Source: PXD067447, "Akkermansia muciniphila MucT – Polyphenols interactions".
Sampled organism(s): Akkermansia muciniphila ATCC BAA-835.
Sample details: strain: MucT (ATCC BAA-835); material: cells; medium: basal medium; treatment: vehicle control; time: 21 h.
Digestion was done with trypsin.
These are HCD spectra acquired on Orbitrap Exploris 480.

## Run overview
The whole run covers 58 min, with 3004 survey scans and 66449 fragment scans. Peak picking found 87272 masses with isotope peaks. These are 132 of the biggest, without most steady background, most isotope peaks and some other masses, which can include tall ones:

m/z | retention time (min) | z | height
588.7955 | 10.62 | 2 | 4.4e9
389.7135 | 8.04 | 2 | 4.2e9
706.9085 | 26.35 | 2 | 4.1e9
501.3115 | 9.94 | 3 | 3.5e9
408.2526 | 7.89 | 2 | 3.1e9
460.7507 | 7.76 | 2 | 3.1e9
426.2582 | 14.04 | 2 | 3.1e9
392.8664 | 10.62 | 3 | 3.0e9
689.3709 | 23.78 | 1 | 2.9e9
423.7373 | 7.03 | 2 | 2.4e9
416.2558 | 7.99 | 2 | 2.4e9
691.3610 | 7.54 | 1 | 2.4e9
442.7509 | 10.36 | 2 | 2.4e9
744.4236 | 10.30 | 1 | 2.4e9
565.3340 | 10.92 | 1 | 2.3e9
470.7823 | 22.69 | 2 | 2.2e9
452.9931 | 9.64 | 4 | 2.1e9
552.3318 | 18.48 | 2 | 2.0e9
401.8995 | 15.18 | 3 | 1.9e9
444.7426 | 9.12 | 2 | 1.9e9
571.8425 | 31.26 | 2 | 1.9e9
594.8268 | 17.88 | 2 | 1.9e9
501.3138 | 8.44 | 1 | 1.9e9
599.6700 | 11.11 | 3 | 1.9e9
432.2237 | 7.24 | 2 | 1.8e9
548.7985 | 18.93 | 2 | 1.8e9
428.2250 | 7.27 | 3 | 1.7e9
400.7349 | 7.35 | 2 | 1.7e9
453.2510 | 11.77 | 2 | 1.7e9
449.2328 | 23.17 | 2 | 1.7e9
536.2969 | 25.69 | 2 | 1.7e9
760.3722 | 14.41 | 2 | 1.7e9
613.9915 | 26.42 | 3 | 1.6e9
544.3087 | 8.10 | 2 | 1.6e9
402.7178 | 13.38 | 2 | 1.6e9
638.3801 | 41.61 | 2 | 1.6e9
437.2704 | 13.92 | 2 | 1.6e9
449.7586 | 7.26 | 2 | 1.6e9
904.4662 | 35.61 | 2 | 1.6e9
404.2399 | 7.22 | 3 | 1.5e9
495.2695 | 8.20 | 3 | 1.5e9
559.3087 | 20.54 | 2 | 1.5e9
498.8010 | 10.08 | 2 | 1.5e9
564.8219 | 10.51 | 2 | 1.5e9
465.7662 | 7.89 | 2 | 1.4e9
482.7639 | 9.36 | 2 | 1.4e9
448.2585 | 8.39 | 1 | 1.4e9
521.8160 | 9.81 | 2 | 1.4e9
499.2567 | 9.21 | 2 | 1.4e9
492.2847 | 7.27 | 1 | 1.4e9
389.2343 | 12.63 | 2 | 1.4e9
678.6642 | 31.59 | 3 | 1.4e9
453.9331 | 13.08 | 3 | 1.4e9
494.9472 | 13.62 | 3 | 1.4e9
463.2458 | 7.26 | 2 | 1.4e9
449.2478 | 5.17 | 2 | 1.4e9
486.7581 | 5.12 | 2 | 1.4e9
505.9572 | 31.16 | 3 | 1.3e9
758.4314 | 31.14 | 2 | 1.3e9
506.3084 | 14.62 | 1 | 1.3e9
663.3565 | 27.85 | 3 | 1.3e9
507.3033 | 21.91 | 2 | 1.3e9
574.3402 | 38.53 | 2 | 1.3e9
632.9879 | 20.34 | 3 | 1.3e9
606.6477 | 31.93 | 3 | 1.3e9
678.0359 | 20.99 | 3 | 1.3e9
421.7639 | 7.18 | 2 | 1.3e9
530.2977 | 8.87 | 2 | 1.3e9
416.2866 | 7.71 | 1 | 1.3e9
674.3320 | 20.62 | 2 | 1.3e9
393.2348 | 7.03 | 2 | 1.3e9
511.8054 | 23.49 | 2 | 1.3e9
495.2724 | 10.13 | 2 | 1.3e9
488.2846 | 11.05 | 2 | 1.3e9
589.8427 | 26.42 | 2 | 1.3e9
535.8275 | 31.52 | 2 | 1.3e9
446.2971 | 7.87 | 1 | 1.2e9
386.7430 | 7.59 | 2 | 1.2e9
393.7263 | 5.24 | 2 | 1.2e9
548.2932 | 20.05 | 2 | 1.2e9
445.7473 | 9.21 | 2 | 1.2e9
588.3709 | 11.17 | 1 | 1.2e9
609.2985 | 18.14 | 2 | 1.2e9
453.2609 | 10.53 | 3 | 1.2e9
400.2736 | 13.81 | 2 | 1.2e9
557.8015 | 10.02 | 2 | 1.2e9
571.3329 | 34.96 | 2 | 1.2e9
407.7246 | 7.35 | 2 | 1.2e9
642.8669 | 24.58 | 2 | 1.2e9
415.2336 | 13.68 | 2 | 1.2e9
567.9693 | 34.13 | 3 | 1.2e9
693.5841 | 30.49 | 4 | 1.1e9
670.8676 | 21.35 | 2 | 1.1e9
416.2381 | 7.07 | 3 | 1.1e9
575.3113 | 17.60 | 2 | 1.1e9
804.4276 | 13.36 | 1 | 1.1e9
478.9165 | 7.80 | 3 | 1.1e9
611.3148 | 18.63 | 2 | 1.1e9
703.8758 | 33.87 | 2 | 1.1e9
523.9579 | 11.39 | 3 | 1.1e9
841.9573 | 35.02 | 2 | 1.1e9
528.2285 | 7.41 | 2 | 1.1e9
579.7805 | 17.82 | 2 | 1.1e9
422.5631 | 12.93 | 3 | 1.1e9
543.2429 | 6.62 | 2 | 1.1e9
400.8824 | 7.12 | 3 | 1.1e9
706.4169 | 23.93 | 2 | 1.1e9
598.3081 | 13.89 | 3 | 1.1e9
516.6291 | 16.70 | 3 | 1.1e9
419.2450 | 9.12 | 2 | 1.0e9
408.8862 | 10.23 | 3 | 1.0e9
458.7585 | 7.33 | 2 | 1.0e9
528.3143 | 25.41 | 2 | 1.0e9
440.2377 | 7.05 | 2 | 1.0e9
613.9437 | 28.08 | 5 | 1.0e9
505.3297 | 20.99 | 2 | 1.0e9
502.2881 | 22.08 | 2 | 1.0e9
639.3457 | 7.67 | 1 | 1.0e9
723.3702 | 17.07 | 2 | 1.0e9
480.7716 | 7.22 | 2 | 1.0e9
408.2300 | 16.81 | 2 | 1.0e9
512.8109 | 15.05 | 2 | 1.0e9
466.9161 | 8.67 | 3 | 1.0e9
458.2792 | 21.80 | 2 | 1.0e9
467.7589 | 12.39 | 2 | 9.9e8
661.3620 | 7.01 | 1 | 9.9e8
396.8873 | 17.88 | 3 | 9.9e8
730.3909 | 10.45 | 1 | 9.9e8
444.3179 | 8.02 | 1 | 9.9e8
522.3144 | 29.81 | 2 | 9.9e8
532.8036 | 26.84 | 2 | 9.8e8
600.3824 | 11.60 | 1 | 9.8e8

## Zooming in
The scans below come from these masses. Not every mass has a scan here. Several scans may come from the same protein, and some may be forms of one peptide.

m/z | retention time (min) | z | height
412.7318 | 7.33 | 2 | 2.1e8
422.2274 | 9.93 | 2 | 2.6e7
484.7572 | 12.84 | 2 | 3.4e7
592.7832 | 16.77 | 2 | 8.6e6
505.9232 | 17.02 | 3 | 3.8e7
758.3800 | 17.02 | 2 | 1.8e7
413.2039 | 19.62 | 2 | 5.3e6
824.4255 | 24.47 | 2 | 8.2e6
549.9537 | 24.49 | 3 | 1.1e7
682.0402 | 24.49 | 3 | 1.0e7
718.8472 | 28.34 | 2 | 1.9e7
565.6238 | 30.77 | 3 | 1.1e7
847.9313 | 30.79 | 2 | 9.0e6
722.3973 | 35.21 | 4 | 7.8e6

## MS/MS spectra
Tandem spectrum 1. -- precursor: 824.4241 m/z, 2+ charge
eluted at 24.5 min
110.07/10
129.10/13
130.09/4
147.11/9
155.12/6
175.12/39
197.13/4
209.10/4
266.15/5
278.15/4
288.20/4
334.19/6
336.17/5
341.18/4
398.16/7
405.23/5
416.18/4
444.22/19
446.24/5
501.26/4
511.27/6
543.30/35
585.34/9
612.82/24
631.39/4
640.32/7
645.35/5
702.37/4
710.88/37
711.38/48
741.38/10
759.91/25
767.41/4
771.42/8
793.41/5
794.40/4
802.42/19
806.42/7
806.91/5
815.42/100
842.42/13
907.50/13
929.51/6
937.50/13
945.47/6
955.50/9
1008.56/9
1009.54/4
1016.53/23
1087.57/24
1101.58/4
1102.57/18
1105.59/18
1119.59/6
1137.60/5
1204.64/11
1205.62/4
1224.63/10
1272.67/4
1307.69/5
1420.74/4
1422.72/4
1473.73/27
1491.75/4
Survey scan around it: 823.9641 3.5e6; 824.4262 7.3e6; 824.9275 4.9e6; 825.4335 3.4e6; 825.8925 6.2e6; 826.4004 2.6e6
Labelled peaks: 175.12: y(1), 444.22: y(4), 802.42: y(7), 1119.59: y(10), 645.35: y(12)^2, 759.91: y(15)^2, 416.18: b(5), 1204.64: b(12), 1473.73: b(15), 955.50: y(9)-NH3, 1101.58: y(10)-H2O, 1102.57: y(10)-NH3, 1272.67: y(12)-NH3, 398.16: b(5)-H2O, 815.42: prec-H2O^2
Proposed sequence: EGTAGIFLGTTRPGDR
Confidence: very likely, 90%
Other candidates: n/a
Protein: SLA1 homology domain-containing protein (Amuc_1423, B2UKX2)

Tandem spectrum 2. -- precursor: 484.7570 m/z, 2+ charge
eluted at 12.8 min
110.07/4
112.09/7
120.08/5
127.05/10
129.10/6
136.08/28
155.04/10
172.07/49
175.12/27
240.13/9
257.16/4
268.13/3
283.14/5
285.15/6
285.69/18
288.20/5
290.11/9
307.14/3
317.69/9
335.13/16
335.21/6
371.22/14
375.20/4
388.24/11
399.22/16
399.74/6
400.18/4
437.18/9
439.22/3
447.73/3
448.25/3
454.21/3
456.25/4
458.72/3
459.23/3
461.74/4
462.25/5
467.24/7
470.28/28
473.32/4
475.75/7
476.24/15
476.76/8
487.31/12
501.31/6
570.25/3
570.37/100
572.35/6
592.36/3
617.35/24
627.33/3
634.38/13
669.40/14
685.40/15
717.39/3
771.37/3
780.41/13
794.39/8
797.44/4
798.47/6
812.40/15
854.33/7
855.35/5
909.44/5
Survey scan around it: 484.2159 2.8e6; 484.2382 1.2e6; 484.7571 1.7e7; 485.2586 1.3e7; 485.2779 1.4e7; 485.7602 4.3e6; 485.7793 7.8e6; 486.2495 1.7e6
Labelled peaks: 175.12: y(1), 388.24: y(3), 487.31: y(4), 634.38: y(5), 317.69: y(5)^2, 797.44: y(6), 399.22: y(6)^2, 456.25: y(7)^2, 172.07: b(2), 335.13: b(3), 794.39: b(7), 371.22: y(3)-NH3, 470.28: y(4)-NH3, 617.35: y(5)-NH3, 780.41: y(6)-NH3, 447.73: y(7)-NH3^2, 155.04: b(2)-NH3, 307.14: a(3), 475.75: prec-H2O^2, 476.24: prec-NH3^2, 112.09: imm. R-NH3, 120.08: imm. F, 136.08: imm. Y
Proposed sequence: GNYFVGRR
Confidence: near certain, 99%
Other candidates: n/a
Protein: Lipoprotein (Amuc_0074, B2ULD0)
Likely interfering peptide: GNLDPGKLR (2+), giving 285.15: b(3), 288.20: y(2), 400.18: b(4), 473.32: y(4), 570.37: y(5), 685.40: y(6)

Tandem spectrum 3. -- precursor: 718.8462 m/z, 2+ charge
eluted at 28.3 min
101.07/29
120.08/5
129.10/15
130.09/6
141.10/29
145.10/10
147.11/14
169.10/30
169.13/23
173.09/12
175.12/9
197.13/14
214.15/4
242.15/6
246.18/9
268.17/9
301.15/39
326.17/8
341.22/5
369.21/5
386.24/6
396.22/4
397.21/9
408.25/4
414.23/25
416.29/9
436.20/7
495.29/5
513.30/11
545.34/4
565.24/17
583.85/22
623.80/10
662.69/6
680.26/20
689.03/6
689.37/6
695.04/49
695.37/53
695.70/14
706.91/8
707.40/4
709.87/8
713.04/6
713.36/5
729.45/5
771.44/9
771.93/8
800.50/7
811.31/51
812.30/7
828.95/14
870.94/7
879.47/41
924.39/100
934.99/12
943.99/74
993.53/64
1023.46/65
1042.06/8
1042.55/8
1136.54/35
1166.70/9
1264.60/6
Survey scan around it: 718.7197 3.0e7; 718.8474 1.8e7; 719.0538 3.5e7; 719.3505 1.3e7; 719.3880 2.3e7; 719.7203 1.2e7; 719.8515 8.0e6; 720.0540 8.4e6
Labelled peaks: 175.12: y(1), 436.20: y(4), 565.24: y(5), 680.26: y(6), 811.31: y(7), 924.39: y(8), 1023.46: y(9), 1136.54: y(10), 1264.60: y(11), 173.09: b(2), 301.15: b(3), 414.23: b(4), 513.30: b(5), 623.80: y(11)-H2O^2, 396.22: b(4)-H2O, 397.21: b(4)-NH3, 495.29: b(5)-H2O, 145.10: a(2), 386.24: a(4), 101.07: imm. Q
Proposed sequence: TAQLVIMDESACR
Confidence: near certain, 99%
Other candidates: n/a
Protein: Lipoprotein (Amuc_0074, B2ULD0)

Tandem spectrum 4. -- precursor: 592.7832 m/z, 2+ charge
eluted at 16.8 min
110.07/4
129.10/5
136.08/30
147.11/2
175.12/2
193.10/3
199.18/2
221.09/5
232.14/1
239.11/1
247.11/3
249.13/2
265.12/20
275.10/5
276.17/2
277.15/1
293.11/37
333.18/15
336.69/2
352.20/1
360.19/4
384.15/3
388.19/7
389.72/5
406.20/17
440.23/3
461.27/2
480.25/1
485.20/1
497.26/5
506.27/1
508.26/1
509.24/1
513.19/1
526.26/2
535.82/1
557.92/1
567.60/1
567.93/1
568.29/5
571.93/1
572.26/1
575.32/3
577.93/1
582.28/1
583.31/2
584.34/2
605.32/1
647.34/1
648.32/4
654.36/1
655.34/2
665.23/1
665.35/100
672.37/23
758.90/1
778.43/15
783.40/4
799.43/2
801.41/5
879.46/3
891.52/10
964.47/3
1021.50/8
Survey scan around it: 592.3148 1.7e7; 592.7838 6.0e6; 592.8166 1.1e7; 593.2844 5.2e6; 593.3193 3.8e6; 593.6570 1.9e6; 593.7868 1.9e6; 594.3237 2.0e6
Labelled peaks: 147.11: y(1), 461.27: y(4), 672.37: y(6), 336.69: y(6)^2, 801.41: y(7), 964.47: y(8), 1021.50: y(9), 221.09: b(2), 384.15: b(3), 513.19: b(4), 129.10: y(1)-H2O, 654.36: y(6)-H2O, 655.34: y(6)-NH3, 783.40: y(7)-H2O, 193.10: a(2), 485.20: a(4), 526.26: internal PNSNL, 136.08: imm. Y
Proposed sequence: YGYEPNSNLK
Confidence: near certain, 99%
Other candidates: n/a
Protein: Lipoprotein (Amuc_0074, B2ULD0)
Likely interfering peptide: EYLLPAHQGR (2+), giving 175.12: y(1), 232.14: y(2), 293.11: b(2), 406.20: b(3), 497.26: y(4), 568.29: y(5), 665.35: y(6), 778.43: y(7), 891.52: y(8)

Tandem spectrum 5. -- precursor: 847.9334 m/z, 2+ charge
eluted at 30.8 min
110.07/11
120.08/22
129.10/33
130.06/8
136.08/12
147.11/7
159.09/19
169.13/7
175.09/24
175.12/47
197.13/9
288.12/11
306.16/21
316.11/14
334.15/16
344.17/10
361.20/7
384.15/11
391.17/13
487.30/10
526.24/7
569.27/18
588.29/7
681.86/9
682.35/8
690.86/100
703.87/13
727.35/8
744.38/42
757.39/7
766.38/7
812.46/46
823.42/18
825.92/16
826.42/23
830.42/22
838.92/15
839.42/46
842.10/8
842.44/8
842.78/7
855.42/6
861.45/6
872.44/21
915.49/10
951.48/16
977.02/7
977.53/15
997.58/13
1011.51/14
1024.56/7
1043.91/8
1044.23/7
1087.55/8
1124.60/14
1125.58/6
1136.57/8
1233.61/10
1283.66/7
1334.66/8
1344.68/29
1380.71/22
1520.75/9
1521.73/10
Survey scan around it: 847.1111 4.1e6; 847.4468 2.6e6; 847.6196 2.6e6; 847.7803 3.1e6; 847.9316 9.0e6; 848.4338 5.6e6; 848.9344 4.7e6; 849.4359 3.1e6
Labelled peaks: 175.12: y(1), 361.20: y(2), 744.38: y(6), 872.44: y(7), 334.15: b(2), 391.17: b(3), 823.42: b(6), 951.48: b(7), 1233.61: b(10), 1334.66: b(11), 1520.75: b(12), 344.17: y(2)-NH3, 727.35: y(6)-NH3, 855.42: y(7)-NH3, 1011.51: y(8)-NH3, 1124.60: y(9)-NH3, 1344.68: y(11)-NH3, 1087.55: b(9)-H2O, 306.16: a(2), 838.92: prec-H2O^2, 839.42: prec-NH3^2, 120.08: imm. F, 136.08: imm. Y, 159.09: imm. W
Proposed sequence: FWGYLRQPGQTWR
Confidence: near certain, 99%
Other candidates: n/a
Protein: Lipoprotein (Amuc_0074, B2ULD0)

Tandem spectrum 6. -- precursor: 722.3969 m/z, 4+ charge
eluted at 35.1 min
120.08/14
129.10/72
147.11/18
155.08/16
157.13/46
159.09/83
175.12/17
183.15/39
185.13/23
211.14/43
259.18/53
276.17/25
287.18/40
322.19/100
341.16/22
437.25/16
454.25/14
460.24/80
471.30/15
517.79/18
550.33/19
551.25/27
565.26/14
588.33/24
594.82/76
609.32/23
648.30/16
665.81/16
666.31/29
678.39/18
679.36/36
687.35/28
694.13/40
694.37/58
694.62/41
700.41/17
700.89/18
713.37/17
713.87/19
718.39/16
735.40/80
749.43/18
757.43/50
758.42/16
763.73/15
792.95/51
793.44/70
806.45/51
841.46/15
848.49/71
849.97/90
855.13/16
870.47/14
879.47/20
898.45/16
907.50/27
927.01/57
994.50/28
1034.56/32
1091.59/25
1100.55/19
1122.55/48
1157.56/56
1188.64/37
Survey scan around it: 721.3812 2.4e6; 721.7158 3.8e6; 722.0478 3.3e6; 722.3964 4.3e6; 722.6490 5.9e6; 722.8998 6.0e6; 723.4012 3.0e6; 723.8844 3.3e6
Labelled peaks: 147.11: y(1), 460.24: y(4), 588.33: y(5), 735.40: y(6), 848.49: y(7), 1034.56: y(8), 517.79: y(8)^2, 1091.59: y(9), 1188.64: y(10), 594.82: y(10)^2, 855.13: y(22)^3, 694.13: y(24)^4, 211.14: b(2), 471.30: b(4), 700.41: b(12)^2, 757.43: b(13)^2, 792.95: b(14)^2, 849.97: b(15)^2, 927.01: b(17)^2, 129.10: y(1)-H2O, 841.46: b(15)-NH3^2, 183.15: a(2), 155.08: internal PG, 276.17: internal FK, 341.16: internal PGW, 454.25: internal PGWL, 120.08: imm. F, 159.09: imm. W
Proposed sequence: LPIFKPTRFEVANANPGWLFKPSEK
Confidence: near certain, 99%
Other candidates: n/a
Protein: Lipoprotein (Amuc_0074, B2ULD0)
Likely interfering peptide: AIDTLKLEGDEATGAQIVYR (3+), giving 175.12: y(1), 185.13: b(2), 437.25: y(3), 550.33: y(4), 678.39: y(5), 749.43: y(6), 806.45: y(7), 907.50: y(8)

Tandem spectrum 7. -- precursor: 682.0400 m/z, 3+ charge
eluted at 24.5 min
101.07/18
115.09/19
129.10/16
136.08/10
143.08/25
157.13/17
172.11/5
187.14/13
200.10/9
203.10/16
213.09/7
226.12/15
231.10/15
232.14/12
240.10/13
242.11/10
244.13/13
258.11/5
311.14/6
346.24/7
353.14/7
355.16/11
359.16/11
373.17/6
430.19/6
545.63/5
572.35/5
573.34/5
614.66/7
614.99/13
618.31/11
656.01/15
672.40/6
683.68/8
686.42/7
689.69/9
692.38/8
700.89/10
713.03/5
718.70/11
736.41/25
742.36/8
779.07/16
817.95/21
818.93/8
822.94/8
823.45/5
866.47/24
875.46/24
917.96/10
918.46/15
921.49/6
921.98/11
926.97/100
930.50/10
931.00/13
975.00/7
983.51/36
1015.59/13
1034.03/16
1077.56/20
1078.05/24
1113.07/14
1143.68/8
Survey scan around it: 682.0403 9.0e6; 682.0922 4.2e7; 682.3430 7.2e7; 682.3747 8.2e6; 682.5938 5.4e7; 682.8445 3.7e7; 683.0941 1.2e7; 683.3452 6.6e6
Labelled peaks: 232.14: y(2), 573.34: y(5), 686.42: y(6), 822.94: y(15)^2, 866.47: y(16)^2, 930.50: y(17)^2, 921.49: y(17)-H2O^2, 921.98: y(17)-NH3^2, 157.13: a(2), 101.07: imm. Q, 931.00: y(17)^2 13C
Proposed sequence: AIQSGTSEKEAQKLLLDGR
Confidence: very likely, 90%
Other candidates: n/a
Protein: SLA1 homology domain-containing protein (Amuc_1423, B2UKX2)
Likely interfering peptide: AATEQASTICDYAQEKGEVIRDKAK (4+), giving 143.08: b(2), 244.13: b(3), 346.24: y(3), 373.17: b(4), 1015.59: y(9), 1143.68: y(10)

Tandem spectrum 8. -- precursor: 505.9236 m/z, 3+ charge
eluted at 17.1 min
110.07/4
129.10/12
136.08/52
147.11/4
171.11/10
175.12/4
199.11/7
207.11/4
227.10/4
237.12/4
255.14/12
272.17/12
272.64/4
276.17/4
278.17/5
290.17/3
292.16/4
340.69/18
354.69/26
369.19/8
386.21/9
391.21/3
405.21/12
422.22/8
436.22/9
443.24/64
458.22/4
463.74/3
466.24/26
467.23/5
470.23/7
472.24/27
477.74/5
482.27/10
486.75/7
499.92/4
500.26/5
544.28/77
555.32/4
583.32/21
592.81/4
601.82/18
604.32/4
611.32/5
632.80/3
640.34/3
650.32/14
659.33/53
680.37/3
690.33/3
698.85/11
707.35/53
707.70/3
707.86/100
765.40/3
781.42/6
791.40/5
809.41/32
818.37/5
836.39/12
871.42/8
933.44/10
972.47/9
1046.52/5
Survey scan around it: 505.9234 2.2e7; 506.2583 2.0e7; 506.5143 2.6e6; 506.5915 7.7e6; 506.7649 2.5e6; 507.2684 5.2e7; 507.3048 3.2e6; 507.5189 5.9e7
Labelled peaks: 175.12: y(1), 272.17: y(2), 386.21: y(3), 443.24: y(4), 544.28: y(5), 272.64: y(5)^2, 707.35: y(6), 836.39: y(7), 933.44: y(8), 467.23: y(8)^2, 1046.52: y(9), 601.82: y(10)^2, 659.33: y(11)^2, 707.86: y(12)^2, 472.24: y(12)^3, 199.11: b(2), 470.23: b(4), 583.32: b(5), 292.16: b(5)^2, 680.37: b(6), 340.69: b(6)^2, 809.41: b(7), 405.21: b(7)^2, 972.47: b(8), 486.75: b(8)^2, 255.14: y(2)-NH3, 369.19: y(3)-NH3, 818.37: y(7)-H2O, 458.22: y(8)-H2O^2, 592.81: y(10)-H2O^2, 650.32: y(11)-H2O^2, 698.85: y(12)-H2O^2, 791.40: b(7)-H2O, 477.74: b(8)-H2O^2, 171.11: a(2), 555.32: a(5), 781.42: a(7), 499.92: prec-H2O^3, 227.10: internal PE, 482.27: internal PDRL, 136.08: imm. Y, 500.26: prec-H2O^3 13C
Proposed sequence: TPDRLPEYTGNPR
Confidence: near certain, 99%
Other candidates: n/a
Protein: Lipoprotein (Amuc_0074, B2ULD0)

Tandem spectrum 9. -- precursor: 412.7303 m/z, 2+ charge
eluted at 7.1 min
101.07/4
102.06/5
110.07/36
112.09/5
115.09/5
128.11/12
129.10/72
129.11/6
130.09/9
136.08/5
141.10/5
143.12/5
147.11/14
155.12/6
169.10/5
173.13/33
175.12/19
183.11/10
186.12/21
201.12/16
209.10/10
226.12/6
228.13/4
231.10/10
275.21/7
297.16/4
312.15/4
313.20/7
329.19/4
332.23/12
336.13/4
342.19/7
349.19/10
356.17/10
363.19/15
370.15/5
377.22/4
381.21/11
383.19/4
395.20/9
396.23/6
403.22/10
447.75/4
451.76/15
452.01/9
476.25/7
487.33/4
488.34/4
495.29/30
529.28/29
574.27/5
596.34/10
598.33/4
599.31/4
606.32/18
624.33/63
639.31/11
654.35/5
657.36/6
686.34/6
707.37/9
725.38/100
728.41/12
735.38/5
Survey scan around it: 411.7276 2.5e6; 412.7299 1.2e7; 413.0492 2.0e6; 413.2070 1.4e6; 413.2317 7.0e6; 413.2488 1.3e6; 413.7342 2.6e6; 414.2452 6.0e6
Labelled peaks: 147.11: y(1), 275.21: y(2), 332.23: y(3), 495.29: y(4), 624.33: y(5), 725.38: y(6), 363.19: y(6)^2, 201.12: b(2), 129.10: y(1)-H2O, 130.09: y(1)-NH3, 606.32: y(5)-H2O, 707.37: y(6)-H2O, 183.11: b(2)-H2O, 312.15: b(3)-H2O, 173.13: a(2), 186.12: internal GK, 231.10: internal TE, 349.19: internal YGK, 102.06: imm. E, 136.08: imm. Y
Proposed sequence: VTEYGKK
Confidence: near certain, 99%
Other candidates: n/a
Protein: SLA1 homology domain-containing protein (Amuc_1423, B2UKX2)

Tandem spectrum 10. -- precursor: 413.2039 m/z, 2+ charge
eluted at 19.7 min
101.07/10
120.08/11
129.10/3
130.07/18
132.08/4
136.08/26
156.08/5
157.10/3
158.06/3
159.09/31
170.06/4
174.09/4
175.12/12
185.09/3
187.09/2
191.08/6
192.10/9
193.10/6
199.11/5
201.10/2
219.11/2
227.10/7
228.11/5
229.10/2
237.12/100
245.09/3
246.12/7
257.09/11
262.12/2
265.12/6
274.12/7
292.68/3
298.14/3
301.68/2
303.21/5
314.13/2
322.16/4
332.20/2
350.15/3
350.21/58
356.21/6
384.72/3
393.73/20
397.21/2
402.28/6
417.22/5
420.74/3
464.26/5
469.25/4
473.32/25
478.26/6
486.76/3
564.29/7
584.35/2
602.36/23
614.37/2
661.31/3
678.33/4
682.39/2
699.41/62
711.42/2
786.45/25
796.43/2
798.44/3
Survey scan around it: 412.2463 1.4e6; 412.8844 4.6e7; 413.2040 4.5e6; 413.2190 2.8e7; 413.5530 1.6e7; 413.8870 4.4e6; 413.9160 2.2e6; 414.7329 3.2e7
Labelled peaks: 175.12: y(1), 417.22: y(4), 564.29: y(5), 678.33: y(6), 262.12: b(2), 661.31: y(6)-NH3, 245.09: b(2)-NH3, 120.08: imm. F
Proposed sequence: FNFGANR
Confidence: very likely, 90%
Other candidates: n/a
Protein: SLA1 homology domain-containing protein (Amuc_1423, B2UKX2)
Likely interfering peptide: TYWSPEAVKR (3+), giving 265.12: b(2), 303.21: y(2), 402.28: y(3), 473.32: y(4), 602.36: y(5), 699.41: y(6), 786.45: y(7)

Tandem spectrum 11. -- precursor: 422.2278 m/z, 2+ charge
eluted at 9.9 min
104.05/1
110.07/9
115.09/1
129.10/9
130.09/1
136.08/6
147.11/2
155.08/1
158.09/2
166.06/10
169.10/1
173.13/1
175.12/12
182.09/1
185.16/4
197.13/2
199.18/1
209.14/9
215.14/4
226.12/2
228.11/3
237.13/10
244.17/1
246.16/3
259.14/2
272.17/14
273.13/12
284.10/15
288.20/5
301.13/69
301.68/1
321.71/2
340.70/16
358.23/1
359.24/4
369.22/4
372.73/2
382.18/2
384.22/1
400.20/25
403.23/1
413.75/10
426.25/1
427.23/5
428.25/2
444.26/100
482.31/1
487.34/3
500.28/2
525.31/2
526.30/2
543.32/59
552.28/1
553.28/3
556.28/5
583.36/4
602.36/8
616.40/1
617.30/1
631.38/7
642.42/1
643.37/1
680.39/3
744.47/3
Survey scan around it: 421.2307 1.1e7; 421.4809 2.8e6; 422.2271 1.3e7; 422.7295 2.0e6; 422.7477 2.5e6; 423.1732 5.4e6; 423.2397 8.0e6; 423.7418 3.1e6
Labelled peaks: 175.12: y(1), 444.26: y(4), 543.32: y(5), 680.39: y(6), 340.70: y(6)^2, 301.13: b(2), 400.20: b(3), 158.09: y(1)-NH3, 259.14: y(2)-NH3, 426.25: y(4)-H2O, 427.23: y(4)-NH3, 525.31: y(5)-H2O, 526.30: y(5)-NH3, 273.13: a(2), 169.10: internal PA, 197.13: internal VP, 209.14: internal HV-CO, 237.13: internal HV, 110.07: imm. H, 136.08: imm. Y
Proposed sequence: YHVPATR
Confidence: near certain, 99%
Other candidates: n/a
Protein: Lipoprotein (Amuc_0074, B2ULD0)

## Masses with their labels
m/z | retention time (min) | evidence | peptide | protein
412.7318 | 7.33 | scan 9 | VTEYGKK | SLA1 homology domain-containing protein (B2UKX2)
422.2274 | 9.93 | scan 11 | YHVPATR | Lipoprotein (B2ULD0)
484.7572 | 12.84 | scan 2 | GNYFVGRR | Lipoprotein (B2ULD0)
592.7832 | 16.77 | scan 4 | YGYEPNSNLK | Lipoprotein (B2ULD0)
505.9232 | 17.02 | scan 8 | TPDRLPEYTGNPR | Lipoprotein (B2ULD0)
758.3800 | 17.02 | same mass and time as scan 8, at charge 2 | TPDRLPEYTGNPR | Lipoprotein (B2ULD0)
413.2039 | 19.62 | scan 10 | FNFGANR | SLA1 homology domain-containing protein (B2UKX2)
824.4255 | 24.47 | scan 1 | EGTAGIFLGTTRPGDR | SLA1 homology domain-containing protein (B2UKX2)
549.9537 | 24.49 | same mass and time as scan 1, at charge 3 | EGTAGIFLGTTRPGDR | SLA1 homology domain-containing protein (B2UKX2)
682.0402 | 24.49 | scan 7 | AIQSGTSEKEAQKLLLDGR | SLA1 homology domain-containing protein (B2UKX2)
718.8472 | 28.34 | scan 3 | TAQLVIMDESACR | Lipoprotein (B2ULD0)
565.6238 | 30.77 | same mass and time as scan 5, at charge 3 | FWGYLRQPGQTWR | Lipoprotein (B2ULD0)
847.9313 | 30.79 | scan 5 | FWGYLRQPGQTWR | Lipoprotein (B2ULD0)
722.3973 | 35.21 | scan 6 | LPIFKPTRFEVANANPGWLFKPSEK | Lipoprotein (B2ULD0)

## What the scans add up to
- Scans 1, 7, 9 and 10: 4 peptides of SLA1 homology domain-containing protein (Amuc_1423, B2UKX2). These scans cover residues 194-209, 276-282, 289-295 and 359-377 of its 403 residues.
- Scans 2, 3, 4, 5, 6, 8 and 11: 7 peptides of Lipoprotein (Amuc_0074, B2ULD0). These scans cover residues 43-96 and 115-149 of its 171 residues.